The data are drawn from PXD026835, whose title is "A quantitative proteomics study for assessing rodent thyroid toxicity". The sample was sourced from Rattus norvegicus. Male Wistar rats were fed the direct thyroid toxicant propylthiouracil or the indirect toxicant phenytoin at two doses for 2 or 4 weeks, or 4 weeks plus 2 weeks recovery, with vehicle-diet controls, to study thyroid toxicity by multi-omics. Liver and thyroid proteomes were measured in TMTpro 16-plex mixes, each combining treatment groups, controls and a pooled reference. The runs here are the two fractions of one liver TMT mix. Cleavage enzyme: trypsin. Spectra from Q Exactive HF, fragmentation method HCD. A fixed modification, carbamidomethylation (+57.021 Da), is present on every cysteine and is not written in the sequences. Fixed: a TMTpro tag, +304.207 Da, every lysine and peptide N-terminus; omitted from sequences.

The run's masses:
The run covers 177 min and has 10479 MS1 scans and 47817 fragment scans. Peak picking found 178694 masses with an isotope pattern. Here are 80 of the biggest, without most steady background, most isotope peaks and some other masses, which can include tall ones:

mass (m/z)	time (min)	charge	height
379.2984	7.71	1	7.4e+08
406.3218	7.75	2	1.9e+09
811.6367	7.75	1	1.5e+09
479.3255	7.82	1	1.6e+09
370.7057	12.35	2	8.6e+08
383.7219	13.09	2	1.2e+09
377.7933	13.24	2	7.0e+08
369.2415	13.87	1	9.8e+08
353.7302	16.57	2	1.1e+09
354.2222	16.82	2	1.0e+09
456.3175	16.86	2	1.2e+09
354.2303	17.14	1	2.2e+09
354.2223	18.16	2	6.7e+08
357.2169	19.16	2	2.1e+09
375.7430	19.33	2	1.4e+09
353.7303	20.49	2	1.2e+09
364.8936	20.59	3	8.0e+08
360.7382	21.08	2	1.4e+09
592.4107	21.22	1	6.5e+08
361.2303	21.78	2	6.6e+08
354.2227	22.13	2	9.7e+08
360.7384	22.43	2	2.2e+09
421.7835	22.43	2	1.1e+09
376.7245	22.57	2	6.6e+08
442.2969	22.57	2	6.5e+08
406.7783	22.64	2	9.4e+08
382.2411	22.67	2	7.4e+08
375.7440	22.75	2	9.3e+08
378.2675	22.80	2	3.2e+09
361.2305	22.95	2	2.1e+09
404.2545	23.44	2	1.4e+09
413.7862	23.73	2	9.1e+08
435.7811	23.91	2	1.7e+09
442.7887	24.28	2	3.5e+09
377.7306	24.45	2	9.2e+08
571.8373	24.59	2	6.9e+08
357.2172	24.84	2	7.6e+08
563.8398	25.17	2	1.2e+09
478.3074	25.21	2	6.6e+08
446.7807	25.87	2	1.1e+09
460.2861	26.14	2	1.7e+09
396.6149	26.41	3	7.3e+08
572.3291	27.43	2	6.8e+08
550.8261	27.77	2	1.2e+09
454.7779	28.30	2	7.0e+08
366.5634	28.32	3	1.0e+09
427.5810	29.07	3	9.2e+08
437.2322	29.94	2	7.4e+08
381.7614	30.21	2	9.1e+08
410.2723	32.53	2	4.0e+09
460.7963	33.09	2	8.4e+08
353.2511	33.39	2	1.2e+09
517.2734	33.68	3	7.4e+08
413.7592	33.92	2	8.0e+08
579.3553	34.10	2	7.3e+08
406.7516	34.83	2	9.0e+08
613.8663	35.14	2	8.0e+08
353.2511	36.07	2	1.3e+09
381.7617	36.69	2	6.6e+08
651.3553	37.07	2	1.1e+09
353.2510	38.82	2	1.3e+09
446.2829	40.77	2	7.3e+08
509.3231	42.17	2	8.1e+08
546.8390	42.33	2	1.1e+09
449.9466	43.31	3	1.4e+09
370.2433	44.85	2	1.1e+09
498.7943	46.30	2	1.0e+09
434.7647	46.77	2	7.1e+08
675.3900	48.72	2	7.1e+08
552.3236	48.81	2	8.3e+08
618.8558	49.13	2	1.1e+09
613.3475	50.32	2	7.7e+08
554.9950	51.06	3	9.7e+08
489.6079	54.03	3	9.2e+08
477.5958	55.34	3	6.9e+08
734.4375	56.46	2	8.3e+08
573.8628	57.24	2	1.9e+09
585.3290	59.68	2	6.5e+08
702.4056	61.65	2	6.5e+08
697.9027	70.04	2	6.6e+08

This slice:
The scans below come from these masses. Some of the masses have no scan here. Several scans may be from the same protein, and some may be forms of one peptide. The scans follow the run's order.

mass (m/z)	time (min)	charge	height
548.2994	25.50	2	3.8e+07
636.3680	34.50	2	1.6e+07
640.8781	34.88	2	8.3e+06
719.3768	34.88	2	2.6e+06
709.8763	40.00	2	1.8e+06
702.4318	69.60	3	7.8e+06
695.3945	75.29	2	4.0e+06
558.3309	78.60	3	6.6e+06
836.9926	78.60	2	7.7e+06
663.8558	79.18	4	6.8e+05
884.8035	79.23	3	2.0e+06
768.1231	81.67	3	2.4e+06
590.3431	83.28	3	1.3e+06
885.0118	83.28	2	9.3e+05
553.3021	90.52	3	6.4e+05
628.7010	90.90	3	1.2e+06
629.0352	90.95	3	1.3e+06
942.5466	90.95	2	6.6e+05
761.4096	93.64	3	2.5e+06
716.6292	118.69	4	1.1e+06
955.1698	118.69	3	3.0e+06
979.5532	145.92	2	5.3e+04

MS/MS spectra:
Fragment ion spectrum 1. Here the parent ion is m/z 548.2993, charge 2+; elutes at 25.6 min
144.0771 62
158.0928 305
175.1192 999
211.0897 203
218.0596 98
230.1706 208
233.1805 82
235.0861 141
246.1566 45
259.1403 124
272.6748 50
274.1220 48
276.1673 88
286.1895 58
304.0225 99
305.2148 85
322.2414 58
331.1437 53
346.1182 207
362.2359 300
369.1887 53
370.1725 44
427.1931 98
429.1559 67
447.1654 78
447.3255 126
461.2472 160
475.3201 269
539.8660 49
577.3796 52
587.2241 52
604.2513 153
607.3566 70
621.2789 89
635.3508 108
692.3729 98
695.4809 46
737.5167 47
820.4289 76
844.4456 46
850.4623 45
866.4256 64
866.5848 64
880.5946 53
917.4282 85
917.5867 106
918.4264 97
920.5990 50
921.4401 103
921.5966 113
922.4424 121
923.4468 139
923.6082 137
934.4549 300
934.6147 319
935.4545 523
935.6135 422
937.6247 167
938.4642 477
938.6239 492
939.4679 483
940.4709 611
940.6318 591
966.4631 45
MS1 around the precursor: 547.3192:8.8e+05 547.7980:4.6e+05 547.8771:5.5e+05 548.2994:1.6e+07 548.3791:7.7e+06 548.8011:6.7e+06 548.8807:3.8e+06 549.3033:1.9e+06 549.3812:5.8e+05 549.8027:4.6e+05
Peak identities:
158.0928,y1-NH3+
175.1192,y1+
259.1403,y2-NH3+
276.1673,y2+
305.2148,intact tag
331.1437,int(ICG)
346.1182,int(CGQ)
362.2359,b1+
447.1654,int(CGQT)
447.3255,a2+
461.2472,y4+
475.3201,b2+
604.2513,y5-NH3+
607.3566,a3+
621.2789,y5+
635.3508,b3+
692.3729,b4+
820.4289,b5+
Suggested sequence: GICGQTR
Reliability: 0.99
From: Ester hydrolase C11orf54 homolog (Q5U2Q3)

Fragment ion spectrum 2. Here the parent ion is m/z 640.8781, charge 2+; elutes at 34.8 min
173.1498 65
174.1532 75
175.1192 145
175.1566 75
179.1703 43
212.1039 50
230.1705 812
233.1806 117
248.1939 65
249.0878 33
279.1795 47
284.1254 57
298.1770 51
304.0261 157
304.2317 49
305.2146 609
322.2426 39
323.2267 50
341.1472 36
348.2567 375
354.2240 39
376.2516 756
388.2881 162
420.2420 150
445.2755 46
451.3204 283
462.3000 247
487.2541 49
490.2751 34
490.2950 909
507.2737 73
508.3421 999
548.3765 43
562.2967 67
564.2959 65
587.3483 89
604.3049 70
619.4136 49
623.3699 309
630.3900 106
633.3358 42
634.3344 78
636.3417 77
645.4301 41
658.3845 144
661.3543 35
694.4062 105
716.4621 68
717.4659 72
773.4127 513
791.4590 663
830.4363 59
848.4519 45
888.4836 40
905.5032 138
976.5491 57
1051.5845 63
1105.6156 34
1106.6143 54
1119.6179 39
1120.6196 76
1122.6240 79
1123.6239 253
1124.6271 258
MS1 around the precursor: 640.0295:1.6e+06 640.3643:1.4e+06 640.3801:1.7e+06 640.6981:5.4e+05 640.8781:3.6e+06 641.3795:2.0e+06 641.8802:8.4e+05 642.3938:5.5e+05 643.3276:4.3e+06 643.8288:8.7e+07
Peak identities:
212.1039,int(NP)
284.1254,int(PAD)
305.2146,intact tag
341.1472,int(PADG)
348.2567,a1+
376.2516,b1+
451.3204,y1+
462.3000,a2+
490.2950,b2+
508.3421,y2+
587.3483,b3+
623.3699,y3+
630.3900,a4+
658.3845,b4+
694.4062,y4+
773.4127,b5+
791.4590,y5+
830.4363,b6+
888.4836,y6-NH3+
905.5032,y6+
Suggested sequence: ANPADGK
Reliability: 0.99
From: Ester hydrolase C11orf54 homolog (Q5U2Q3)

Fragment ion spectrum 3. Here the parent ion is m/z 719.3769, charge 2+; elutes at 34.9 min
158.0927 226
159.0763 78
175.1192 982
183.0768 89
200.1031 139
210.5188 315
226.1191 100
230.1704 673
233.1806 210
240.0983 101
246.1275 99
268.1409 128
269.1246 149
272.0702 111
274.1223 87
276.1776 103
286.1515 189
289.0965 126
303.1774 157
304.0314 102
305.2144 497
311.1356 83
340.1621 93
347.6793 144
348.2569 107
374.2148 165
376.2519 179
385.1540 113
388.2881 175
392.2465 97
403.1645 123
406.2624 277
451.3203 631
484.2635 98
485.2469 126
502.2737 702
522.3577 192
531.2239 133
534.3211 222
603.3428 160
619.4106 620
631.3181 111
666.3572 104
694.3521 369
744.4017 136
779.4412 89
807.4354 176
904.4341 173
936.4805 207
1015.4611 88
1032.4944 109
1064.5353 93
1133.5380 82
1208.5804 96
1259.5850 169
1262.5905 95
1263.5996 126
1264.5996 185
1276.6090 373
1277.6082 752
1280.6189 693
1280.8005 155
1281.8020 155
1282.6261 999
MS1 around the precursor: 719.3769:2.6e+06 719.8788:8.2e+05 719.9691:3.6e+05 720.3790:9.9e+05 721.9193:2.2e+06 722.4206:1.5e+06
Peak identities:
158.0927,y1-NH3+
175.1192,y1+
286.1515,y2-NH3+
303.1774,y2+
305.2144,intact tag
374.2148,y3+
385.1540,int(CLE-H2O)
403.1645,int(CLE)
406.2624,b1+
484.2635,y4-H2O+
485.2469,y4-NH3+
502.2737,y4+
531.2239,int(QCLE)
534.3211,b2+
631.3181,y5+
666.3572,a3+
694.3521,b3+
744.4017,y6+
779.4412,a4+
807.4354,b4+
904.4341,y7+
936.4805,b5+
1015.4611,y8-NH3+
1032.4944,y8+
1064.5353,b6+
Suggested sequence: TQCLEQAQR
Reliability: 0.99
From: Sterol O-acyltransferase 2 (Soat2, Q7TQM4)

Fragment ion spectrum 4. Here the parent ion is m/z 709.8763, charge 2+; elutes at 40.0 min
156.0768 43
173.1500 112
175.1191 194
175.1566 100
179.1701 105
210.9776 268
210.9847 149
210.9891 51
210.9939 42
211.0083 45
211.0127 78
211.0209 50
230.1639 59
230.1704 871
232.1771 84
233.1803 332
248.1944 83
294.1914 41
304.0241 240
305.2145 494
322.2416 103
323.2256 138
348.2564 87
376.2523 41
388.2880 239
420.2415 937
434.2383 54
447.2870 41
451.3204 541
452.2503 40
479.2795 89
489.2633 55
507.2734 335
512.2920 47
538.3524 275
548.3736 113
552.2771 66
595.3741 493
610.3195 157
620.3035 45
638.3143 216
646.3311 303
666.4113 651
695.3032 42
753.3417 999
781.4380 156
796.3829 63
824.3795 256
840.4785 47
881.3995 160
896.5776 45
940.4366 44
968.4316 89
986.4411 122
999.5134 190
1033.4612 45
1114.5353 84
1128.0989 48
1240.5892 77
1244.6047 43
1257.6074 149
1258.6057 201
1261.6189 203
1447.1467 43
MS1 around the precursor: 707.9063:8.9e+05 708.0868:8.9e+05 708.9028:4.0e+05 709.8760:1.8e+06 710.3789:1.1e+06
Peak identities:
305.2145,intact tag
420.2415,b1+
451.3204,y1+
479.2795,a2+
489.2633,b2-H2O+
507.2734,b2+
538.3524,y2+
595.3741,y3+
610.3195,a3+
620.3035,b3-H2O+
638.3143,b3+
666.4113,y4+
753.3417,b4+
781.4380,y5+
796.3829,a5+
824.3795,b5+
881.3995,b6+
940.4366,a7+
968.4316,b7+
999.5134,y7+
Suggested sequence: DSMDAGSK
Reliability: 0.99
From: Protein FAM136A (Fam136a, B0BN94)

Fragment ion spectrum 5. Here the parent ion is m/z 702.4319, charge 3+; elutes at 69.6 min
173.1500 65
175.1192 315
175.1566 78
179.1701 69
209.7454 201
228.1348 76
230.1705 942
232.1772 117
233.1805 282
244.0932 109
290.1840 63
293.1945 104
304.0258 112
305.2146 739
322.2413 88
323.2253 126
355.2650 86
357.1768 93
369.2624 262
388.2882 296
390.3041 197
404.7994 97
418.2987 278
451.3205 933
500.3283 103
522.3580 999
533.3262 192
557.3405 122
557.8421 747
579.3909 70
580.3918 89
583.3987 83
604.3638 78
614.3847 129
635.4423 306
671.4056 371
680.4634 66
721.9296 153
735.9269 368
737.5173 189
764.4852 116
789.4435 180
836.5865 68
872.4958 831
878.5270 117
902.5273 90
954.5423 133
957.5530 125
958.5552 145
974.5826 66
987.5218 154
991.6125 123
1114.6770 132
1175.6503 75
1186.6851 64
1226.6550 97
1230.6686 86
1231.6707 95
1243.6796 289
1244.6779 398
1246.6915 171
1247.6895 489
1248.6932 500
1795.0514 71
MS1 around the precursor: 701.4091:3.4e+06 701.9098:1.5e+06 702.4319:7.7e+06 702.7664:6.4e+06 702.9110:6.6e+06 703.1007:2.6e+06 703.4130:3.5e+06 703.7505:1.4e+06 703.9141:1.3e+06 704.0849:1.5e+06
Peak identities:
305.2146,intact tag
357.1768,int(LNE)
369.2624,b1++
451.3205,y1+
500.3283,b3++
522.3580,y2+
557.8421,b4++
614.3847,b5++
635.4423,y3+
671.4056,b6++
735.9269,b7++
737.5173,b1+
764.4852,y4+
836.5865,b2+
878.5270,y5+
974.5826,y6-NH3+
991.6125,y6+
1114.6770,b4+
Suggested sequence: KVYDLNEIAK
Reliability: 0.99
From: Ester hydrolase C11orf54 homolog (Q5U2Q3)
Probable co-eluting peptide: LDAAGGLQSLR [z=2] - y1+ 175.1192, b2+ 533.3262, b3+ 604.3638, b6+ 789.4435, y9+ 872.4958, b7+ 902.5273, y10+ 987.5218

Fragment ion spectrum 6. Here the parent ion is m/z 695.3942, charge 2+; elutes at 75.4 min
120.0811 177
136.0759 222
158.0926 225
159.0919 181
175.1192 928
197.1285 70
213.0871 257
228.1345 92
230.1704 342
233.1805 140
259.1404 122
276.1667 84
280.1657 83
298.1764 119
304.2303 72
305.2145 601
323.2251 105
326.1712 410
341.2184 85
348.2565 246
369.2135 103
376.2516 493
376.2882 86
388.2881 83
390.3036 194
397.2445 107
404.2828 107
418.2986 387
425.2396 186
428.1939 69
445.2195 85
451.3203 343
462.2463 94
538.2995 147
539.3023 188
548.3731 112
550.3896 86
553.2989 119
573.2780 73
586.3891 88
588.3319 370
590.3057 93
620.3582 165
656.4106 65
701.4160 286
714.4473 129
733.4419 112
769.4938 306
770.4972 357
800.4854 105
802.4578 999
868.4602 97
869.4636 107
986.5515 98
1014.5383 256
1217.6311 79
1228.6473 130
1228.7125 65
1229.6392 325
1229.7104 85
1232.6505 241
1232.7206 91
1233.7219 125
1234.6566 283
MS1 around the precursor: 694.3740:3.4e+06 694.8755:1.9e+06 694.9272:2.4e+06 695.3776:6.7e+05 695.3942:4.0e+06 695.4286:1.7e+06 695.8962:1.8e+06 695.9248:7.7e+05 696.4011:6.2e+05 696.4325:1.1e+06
Peak identities:
158.0926,y1-NH3+
159.0919,imm W
175.1192,y1+
259.1404,y2-NH3+
276.1667,y2+
305.2145,intact tag
326.1712,int(PDL)
341.2184,int(LVQ)
348.2565,a1+
376.2516,b1+
425.2396,int(PDLV)
445.2195,y3-NH3+
462.2463,y3+
553.2989,int(PDLVQ)
573.2780,y4-NH3+
588.3319,b3+
590.3057,y4+
701.4160,b4+
800.4854,b5+
802.4578,y6+
1014.5383,y8+
Suggested sequence: APDLVQWTR
Reliability: 0.99
From: Sterol O-acyltransferase 2 (Soat2, Q7TQM4)
Probable co-eluting peptide: ISDIPVTAIR [z=2] - b3+ 620.3582, y6+ 656.4106, b4+ 733.4419, y7+ 769.4938

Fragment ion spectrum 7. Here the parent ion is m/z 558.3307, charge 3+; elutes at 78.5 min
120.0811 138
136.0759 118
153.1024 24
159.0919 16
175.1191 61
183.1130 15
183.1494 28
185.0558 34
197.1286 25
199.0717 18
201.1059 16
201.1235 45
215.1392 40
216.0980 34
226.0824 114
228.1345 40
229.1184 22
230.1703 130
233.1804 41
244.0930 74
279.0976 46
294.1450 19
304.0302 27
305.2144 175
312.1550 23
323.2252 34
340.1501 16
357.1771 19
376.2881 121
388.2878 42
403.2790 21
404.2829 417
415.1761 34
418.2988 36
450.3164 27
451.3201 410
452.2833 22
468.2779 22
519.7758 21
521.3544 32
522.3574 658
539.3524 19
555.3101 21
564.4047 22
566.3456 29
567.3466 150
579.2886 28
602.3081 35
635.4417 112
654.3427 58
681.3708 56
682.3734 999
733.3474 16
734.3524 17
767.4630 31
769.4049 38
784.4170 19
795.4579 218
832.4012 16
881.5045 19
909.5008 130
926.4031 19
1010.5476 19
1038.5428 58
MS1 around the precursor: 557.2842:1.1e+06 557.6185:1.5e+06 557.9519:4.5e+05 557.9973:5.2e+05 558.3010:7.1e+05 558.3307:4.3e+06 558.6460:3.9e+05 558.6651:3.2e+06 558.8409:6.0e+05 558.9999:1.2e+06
Compared with scan 5, the neutral mass is about 432.30 Da lighter. The peaks in common include that scan's y1+, y2+ and y3+. Moved by the same mass: that scan's b2+ to 404.2829 (b1+ here), b4+ to 682.3734 (b3+ here).
Peak identities:
136.0759,imm Y
201.1235,int(DL-CO)
216.0980,int(NE-CO)
226.0824,int(NE-H2O)
228.1345,int(LN)
229.1184,int(DL)
244.0930,int(NE)
279.0976,int(YD)
305.2144,intact tag
357.1771,int(LNE)
376.2881,a1+
404.2829,b1+
451.3201,y1+
522.3574,y2+
539.3524,a2+
567.3466,b2+
635.4417,y3+
682.3734,b3+
767.4630,a4+
795.4579,b4+
881.5045,a5+
909.5008,b5+
1010.5476,a6+
1038.5428,b6+
Suggested sequence: VYDLNEIAK
Reliability: 0.99
From: Ester hydrolase C11orf54 homolog (Q5U2Q3)

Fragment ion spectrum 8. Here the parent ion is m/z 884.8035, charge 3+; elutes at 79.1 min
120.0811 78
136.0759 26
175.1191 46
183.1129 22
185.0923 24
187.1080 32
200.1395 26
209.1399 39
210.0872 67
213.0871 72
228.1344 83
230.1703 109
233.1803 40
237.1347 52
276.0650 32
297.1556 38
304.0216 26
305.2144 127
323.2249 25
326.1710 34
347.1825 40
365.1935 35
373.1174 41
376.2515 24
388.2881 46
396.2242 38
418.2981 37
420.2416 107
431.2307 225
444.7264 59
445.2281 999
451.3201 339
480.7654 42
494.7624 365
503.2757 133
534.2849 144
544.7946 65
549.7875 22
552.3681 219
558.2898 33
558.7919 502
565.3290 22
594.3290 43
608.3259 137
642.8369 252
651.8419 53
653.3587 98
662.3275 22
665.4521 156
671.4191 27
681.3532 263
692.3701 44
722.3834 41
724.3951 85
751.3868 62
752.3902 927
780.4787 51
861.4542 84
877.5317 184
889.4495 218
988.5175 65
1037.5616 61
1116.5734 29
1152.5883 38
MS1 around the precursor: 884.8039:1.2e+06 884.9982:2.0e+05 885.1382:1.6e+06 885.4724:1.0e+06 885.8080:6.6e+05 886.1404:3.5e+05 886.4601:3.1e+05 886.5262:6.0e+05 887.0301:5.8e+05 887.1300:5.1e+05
Peak identities:
120.0811,imm F
185.0923,int(PD-CO)
187.1080,int(VS)
200.1395,int(VQ-CO)
209.1399,int(HV-CO)
213.0871,int(PD)
228.1344,int(VQ)
237.1347,int(HV)
276.0650,int(DC)
305.2144,intact tag
326.1710,int(PDL)
365.1935,int(HVQ)
373.1174,int(DCP)
420.2416,b1+
445.2281,b5++
451.3201,y1+
494.7624,b6++
534.2849,b2+
549.7875,b7-H2O++
552.3681,y2+
558.7919,b7++
608.3259,b8++
642.8369,b9-H2O++
651.8419,b9++
653.3587,a3+
665.4521,y3+
681.3532,b3+
692.3701,b10-H2O++
724.3951,a4+
752.3902,b4+
780.4787,y4+
861.4542,a5+
877.5317,y5+
889.4495,b5+
988.5175,b6+
1037.5616,y6+
1116.5734,b7+
1152.5883,y7+
Suggested sequence: DNFAHVQVSVVDCPDLTK
Reliability: 0.99
From: Ester hydrolase C11orf54 homolog (Q5U2Q3)

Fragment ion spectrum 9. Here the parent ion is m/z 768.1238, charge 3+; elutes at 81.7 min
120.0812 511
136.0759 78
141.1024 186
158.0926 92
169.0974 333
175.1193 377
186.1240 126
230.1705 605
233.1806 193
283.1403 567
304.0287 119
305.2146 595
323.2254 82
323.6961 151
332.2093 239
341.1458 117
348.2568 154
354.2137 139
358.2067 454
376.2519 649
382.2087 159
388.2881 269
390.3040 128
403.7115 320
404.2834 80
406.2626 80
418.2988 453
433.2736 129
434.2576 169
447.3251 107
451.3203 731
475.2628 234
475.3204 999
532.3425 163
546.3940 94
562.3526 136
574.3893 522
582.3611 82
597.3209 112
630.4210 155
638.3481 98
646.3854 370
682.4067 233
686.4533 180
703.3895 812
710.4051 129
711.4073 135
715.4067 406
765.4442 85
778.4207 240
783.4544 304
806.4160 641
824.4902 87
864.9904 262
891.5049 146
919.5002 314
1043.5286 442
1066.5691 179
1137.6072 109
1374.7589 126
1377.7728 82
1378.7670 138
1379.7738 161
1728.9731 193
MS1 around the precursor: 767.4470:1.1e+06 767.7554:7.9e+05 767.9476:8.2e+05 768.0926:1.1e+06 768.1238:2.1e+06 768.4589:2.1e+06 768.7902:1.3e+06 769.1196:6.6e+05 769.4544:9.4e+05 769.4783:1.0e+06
Peak identities:
158.0926,y1-NH3+
175.1193,y1+
305.2146,intact tag
341.1458,int(PQD)
348.2568,a1+
376.2519,b1+
447.3251,a2+
475.3204,b2+
546.3940,a3+
574.3893,b3+
630.4210,b7++
686.4533,int(PGVK)
703.3895,y6+
864.9904,y13++
1043.5286,y9+
1728.9731,y13+
Suggested sequence: AVVPGVKPQDWISAAR
Reliability: 0.90
From: Endoplasmic reticulum membrane protein complex subunit 7 (Emc7, A6HP51)

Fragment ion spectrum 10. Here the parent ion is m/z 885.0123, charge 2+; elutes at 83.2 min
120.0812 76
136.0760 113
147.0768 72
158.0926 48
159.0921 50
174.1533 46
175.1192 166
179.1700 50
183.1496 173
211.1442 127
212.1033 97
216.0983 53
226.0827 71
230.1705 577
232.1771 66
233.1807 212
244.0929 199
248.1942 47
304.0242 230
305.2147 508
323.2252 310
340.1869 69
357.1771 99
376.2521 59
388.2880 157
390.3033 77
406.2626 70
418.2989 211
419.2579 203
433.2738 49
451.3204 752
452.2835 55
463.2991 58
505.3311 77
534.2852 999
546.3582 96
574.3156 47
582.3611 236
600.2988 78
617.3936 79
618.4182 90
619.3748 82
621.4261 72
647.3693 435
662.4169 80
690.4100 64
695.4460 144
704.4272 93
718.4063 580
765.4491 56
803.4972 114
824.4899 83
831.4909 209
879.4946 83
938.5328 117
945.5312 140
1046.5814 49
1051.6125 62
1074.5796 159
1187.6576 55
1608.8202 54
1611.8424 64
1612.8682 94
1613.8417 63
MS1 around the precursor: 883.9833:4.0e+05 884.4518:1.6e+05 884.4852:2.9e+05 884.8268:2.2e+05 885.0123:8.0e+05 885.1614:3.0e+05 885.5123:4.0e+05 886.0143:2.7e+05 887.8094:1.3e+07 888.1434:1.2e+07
Peak identities:
216.0983,int(NE-CO)
226.0827,int(NE-H2O)
244.0929,int(NE)
305.2147,intact tag
357.1771,int(INE)
419.2579,b1+
451.3204,y1+
534.2852,b2+
582.3611,y2+
619.3748,a3+
647.3693,b3+
690.4100,a4+
695.4460,y3+
718.4063,b4+
803.4972,a5+
824.4899,y4+
831.4909,b5+
938.5328,y5+
945.5312,b6+
1046.5814,a7+
1051.6125,y6+
1074.5796,b7+
1187.6576,b8+
Suggested sequence: NDIAINELMK
Reliability: 0.99
From: Proteasome 26S subunit, non-ATPase 7 (Psmd7, D4AEH3)
Probable co-eluting peptide: TVLM[+15.9949]NPNIASVQTNEVGLK [z=3] - b2+ 505.3311, b3+ 618.4182, y3+ 621.4261, b4+ 765.4491, b5+ 879.4946

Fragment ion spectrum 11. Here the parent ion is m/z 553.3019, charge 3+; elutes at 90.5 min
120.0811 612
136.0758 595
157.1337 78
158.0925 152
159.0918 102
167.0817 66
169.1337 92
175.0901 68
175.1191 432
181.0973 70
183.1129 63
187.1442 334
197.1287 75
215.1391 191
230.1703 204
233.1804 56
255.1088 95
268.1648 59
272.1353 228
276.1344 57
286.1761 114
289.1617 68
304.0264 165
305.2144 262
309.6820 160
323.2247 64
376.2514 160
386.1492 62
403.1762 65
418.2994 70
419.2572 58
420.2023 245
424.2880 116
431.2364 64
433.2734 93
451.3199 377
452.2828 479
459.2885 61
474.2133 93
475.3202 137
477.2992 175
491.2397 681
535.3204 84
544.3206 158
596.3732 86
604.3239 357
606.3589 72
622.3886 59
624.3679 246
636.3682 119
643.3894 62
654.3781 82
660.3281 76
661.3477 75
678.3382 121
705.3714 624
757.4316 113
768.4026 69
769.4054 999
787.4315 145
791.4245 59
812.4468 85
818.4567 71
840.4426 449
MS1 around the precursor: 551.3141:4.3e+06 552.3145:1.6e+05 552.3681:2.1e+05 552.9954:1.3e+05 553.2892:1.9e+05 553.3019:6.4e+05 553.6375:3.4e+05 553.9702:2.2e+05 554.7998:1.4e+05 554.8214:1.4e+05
Peak identities:
120.0811,imm F
158.0925,y1-NH3+
175.1191,y1+
187.1442,int(IT-CO)
197.1287,int(IT-H2O)
215.1391,int(IT)
268.1648,int(AIT-H2O)
272.1353,y2-NH3+
286.1761,int(AIT)
289.1617,y2+
305.2144,intact tag
403.1762,y3-NH3+
420.2023,y3+
424.2880,a1+
452.2828,b1+
474.2133,y4-NH3+
491.2397,y4+
535.3204,b2-H2O+
604.3239,y5+
636.3682,b3-H2O+
654.3781,b3+
705.3714,y6+
769.4054,b4+
812.4468,a5+
818.4567,y7+
840.4426,b5+
Suggested sequence: FTTDAITLAMNR
Reliability: 0.99
From: Proteasome subunit beta type-9 (Psmb9, P28077)

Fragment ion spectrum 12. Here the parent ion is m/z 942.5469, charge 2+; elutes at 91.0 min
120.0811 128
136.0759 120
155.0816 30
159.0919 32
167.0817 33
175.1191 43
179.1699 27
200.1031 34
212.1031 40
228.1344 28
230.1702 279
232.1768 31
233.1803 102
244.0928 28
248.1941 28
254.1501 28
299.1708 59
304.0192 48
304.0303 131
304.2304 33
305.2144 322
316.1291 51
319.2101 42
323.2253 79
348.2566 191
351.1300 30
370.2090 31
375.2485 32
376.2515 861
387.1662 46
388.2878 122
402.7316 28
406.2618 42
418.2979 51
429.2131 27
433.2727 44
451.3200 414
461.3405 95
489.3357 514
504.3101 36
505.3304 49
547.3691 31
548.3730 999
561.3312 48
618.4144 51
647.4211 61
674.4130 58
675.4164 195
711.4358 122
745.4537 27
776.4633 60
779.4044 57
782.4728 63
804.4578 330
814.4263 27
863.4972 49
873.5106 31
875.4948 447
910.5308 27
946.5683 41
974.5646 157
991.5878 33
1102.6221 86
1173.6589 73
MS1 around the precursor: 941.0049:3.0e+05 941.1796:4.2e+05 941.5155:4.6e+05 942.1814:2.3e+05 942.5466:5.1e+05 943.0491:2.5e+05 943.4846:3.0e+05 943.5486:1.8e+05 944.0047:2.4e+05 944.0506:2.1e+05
Peak identities:
136.0759,imm Y
159.0919,imm W
200.1031,int(QA)
228.1344,int(VQ)
299.1708,int(AVQ)
305.2144,intact tag
316.1291,int(WE)
348.2566,a1+
370.2090,int(AVQA)
376.2515,b1+
387.1662,int(WEA)
429.2131,int(IWE)
451.3200,y1+
461.3405,a2+
489.3357,b2+
548.3730,y2+
647.4211,a3+
675.4164,b3+
711.4358,y3+
776.4633,a4+
782.4728,y4+
804.4578,b4+
875.4948,b5+
910.5308,y5+
946.5683,a6+
974.5646,b6+
1102.6221,b7+
1173.6589,b8+
Suggested sequence: AIWEAVQAYPK
Reliability: 0.99
From: Sterol O-acyltransferase 2 (Soat2, Q7TQM4)

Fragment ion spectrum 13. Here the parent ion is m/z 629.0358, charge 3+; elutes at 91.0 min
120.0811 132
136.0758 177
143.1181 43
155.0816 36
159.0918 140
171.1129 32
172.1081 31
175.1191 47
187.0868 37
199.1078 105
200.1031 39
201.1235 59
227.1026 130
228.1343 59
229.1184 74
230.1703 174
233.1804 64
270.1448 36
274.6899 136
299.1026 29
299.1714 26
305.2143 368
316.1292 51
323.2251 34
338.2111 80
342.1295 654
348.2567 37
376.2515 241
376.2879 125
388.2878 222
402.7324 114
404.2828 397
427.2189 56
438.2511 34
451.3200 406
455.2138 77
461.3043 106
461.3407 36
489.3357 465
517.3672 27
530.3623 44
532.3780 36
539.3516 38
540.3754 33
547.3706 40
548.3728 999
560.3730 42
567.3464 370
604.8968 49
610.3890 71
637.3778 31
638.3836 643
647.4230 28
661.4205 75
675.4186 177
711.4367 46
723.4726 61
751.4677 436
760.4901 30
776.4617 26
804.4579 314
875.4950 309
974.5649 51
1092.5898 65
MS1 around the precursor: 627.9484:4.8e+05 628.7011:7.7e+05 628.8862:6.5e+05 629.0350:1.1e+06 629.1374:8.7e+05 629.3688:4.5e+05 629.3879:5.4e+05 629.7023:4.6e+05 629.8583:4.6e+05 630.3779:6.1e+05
Peak identities:
136.0758,imm Y
159.0918,imm W
274.6899,y2++
299.1714,int(AVQ)
305.2143,intact tag
348.2567,a1+
376.2515,b1+
451.3200,y1+
461.3407,a2+
489.3357,b2+
530.3623,y2-H2O+
548.3728,y2+
647.4230,a3+
675.4186,b3+
711.4367,y3+
776.4617,a4+
804.4579,b4+
875.4950,b5+
974.5649,b6+
Suggested sequence: AIWEAVQAYPK selected as M+1
Reliability: 0.99
From: Sterol O-acyltransferase 2 (Soat2, Q7TQM4)

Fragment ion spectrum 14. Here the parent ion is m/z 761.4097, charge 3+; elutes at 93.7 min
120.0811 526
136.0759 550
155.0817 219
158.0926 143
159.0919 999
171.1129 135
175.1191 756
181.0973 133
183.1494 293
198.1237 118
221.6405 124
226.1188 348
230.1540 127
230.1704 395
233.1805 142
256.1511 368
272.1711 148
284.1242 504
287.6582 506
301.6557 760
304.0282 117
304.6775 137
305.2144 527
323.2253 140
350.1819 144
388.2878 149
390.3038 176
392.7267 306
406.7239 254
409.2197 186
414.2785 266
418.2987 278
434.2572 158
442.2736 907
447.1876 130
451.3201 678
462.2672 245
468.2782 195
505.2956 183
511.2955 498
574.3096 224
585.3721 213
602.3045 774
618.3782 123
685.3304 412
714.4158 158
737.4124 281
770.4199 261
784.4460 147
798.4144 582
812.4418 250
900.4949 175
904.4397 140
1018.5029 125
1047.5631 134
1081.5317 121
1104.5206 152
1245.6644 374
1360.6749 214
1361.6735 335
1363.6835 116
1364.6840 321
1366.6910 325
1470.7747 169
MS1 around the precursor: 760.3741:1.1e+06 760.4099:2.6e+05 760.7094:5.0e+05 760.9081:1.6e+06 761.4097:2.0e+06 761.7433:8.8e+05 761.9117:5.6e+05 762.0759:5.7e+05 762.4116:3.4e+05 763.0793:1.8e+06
Peak identities:
120.0811,imm F
158.0926,y1-NH3+
159.0919,imm W
175.1191,y1+
198.1237,int(PQ-CO)
221.6405,b1++
226.1188,int(PQ)
272.1711,y2+
301.6557,b2++
305.2144,intact tag
350.1819,b3++
406.7239,b4++
414.2785,a1+
442.2736,b1+
574.3096,a2+
585.3721,y5+
602.3045,b2+
714.4158,y6+
784.4460,a4+
812.4418,b4+
900.4949,y7+
1047.5631,y8+
1245.6644,y10+
1470.7747,y12+
Suggested sequence: HCPLPQPTFWELVTPR
Reliability: 0.99
From: Sterol O-acyltransferase 2 (Soat2, Q7TQM4)
Probable co-eluting peptide: YCGLPGEYWLGNDK [z=3] - y1+ 451.3201, b3+ 685.3304, y4+ 737.4124, b4+ 798.4144, b7+ 1081.5317

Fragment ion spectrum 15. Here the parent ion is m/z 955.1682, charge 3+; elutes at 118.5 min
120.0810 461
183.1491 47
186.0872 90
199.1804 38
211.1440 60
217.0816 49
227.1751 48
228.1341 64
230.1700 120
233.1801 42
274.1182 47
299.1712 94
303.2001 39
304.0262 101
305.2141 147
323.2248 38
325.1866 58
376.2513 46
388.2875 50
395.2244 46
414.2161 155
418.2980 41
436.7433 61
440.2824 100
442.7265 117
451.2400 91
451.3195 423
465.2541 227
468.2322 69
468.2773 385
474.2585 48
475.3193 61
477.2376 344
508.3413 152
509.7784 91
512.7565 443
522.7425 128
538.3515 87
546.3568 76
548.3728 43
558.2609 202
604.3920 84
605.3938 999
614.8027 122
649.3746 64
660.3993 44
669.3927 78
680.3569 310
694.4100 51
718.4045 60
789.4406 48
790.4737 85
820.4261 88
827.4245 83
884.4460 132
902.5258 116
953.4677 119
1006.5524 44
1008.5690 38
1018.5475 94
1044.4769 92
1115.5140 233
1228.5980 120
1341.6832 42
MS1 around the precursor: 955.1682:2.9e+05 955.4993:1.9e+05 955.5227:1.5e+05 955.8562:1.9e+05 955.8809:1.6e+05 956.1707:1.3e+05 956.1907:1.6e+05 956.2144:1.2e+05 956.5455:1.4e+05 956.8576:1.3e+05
Peak identities:
120.0810,imm F
186.0872,int(AN)
199.1804,int(LL-CO)
217.0816,int(SE)
227.1751,int(LL)
228.1341,int(NL)
299.1712,int(LAN)
303.2001,y3++
305.2141,intact tag
440.2824,a1+
451.3195,y1+
468.2773,b1+
508.3413,y2+
605.3938,y3+
680.3569,b3+
790.4737,y5+
827.4245,b4+
884.4460,b5+
1006.5524,y7+
1044.4769,b6+
1115.5140,b7+
1228.5980,b8+
1341.6832,b9+
Suggested sequence: YPDFGCALLANLFASEGQPGK
Reliability: 0.99
From: Ester hydrolase C11orf54 homolog (Q5U2Q3)
Probable co-eluting peptide: AVANETGAFFFLINGPEIMSK [z=3] - b2+ 475.3193, y2+ 538.3515, b3+ 546.3568, b4+ 660.3993, y3+ 669.3927, b5+ 789.4406, y6+ 1008.5690, b8+ 1018.5475

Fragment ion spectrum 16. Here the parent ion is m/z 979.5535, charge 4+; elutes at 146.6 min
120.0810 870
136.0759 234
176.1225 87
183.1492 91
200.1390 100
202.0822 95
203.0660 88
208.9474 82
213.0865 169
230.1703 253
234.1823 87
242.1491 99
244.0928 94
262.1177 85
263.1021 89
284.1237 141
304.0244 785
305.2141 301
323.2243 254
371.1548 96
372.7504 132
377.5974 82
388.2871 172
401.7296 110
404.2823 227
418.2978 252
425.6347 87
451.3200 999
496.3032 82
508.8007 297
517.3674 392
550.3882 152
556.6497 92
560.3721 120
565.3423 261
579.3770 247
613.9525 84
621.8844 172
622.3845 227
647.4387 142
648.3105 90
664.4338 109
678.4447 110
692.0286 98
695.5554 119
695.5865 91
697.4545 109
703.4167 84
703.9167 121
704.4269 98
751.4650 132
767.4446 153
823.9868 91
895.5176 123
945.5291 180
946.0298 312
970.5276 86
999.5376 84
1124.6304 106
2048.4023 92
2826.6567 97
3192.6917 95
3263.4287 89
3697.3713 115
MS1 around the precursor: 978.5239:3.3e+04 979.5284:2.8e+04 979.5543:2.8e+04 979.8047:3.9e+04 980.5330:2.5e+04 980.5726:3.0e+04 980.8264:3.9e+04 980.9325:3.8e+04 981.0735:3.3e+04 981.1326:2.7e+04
Peak identities:
120.0810,imm F
136.0759,imm Y
284.1237,int(PDA)
305.2141,intact tag
371.1548,int(PDAS)
418.2978,b1+
451.3200,y1+
508.8007,b6++
550.3882,y2+
565.3423,b7++
621.8844,b8++
622.3845,b8++ M+1
697.4545,y3+
703.4167,b9++
703.9167,b9++ M+1
767.4446,b10++
823.9868,b11++
945.5291,b13++
946.0298,b13++ M+1
Suggested sequence: LPINHHIIYQLQDVFNLLPDASLQEFVK selected as M+2
Reliability: 0.85
Alternative assignments: none of these, probability 0.15
From: Proteasome 26S subunit, non-ATPase 7 (Psmd7, D4AEH3)

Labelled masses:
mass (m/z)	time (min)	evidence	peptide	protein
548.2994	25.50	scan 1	GICGQTR	Ester hydrolase C11orf54 homolog (Q5U2Q3)
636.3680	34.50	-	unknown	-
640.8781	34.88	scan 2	ANPADGK	Ester hydrolase C11orf54 homolog (Q5U2Q3)
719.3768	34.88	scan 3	TQCLEQAQR	Soat2
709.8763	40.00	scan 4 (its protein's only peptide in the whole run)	DSMDAGSK	Fam136a (rests on one peptide)
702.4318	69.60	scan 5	KVYDLNEIAK	Ester hydrolase C11orf54 homolog (Q5U2Q3)
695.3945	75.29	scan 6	APDLVQWTR	Soat2
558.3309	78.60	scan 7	VYDLNEIAK	Ester hydrolase C11orf54 homolog (Q5U2Q3)
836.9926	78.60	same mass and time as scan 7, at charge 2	VYDLNEIAK	Ester hydrolase C11orf54 homolog (Q5U2Q3)
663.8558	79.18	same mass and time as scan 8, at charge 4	DNFAHVQVSVVDCPDLTK	Ester hydrolase C11orf54 homolog (Q5U2Q3)
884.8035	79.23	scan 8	DNFAHVQVSVVDCPDLTK	Ester hydrolase C11orf54 homolog (Q5U2Q3)
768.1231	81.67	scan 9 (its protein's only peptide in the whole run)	AVVPGVKPQDWISAAR	Emc7 (rests on one peptide)
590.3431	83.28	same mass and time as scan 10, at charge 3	NDIAINELMK	Psmd7
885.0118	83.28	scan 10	NDIAINELMK	Psmd7
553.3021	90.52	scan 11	FTTDAITLAMNR	Psmb9
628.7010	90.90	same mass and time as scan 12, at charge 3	AIWEAVQAYPK	Soat2
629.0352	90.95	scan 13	AIWEAVQAYPK selected as M+1	Soat2
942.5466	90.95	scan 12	AIWEAVQAYPK	Soat2
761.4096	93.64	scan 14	HCPLPQPTFWELVTPR	Soat2
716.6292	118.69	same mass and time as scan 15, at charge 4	YPDFGCALLANLFASEGQPGK	Ester hydrolase C11orf54 homolog (Q5U2Q3)
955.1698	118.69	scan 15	YPDFGCALLANLFASEGQPGK	Ester hydrolase C11orf54 homolog (Q5U2Q3)
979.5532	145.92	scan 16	LPINHHIIYQLQDVFNLLPDASLQEFVK selected as M+2	Psmd7

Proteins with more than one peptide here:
- Scans 1, 2, 5, 7, 8 and 15: 6 peptides of Ester hydrolase C11orf54 homolog (Q5U2Q3). These scans cover residues 26-43, 52-58, 76-85, 133-139 and 149-169 of its 315 residues.
- Scans 3, 6, 12, 13 and 14: 4 peptides of Sterol O-acyltransferase 2 (Soat2, Q7TQM4). These scans cover residues 33-41, 48-56, 65-75 and 503-518 of its 524 residues.
- Scans 10 and 16: 2 peptides of Proteasome 26S subunit, non-ATPase 7 (Psmd7, D4AEH3). These scans cover residues 104-113 and 226-253 of its 326 residues.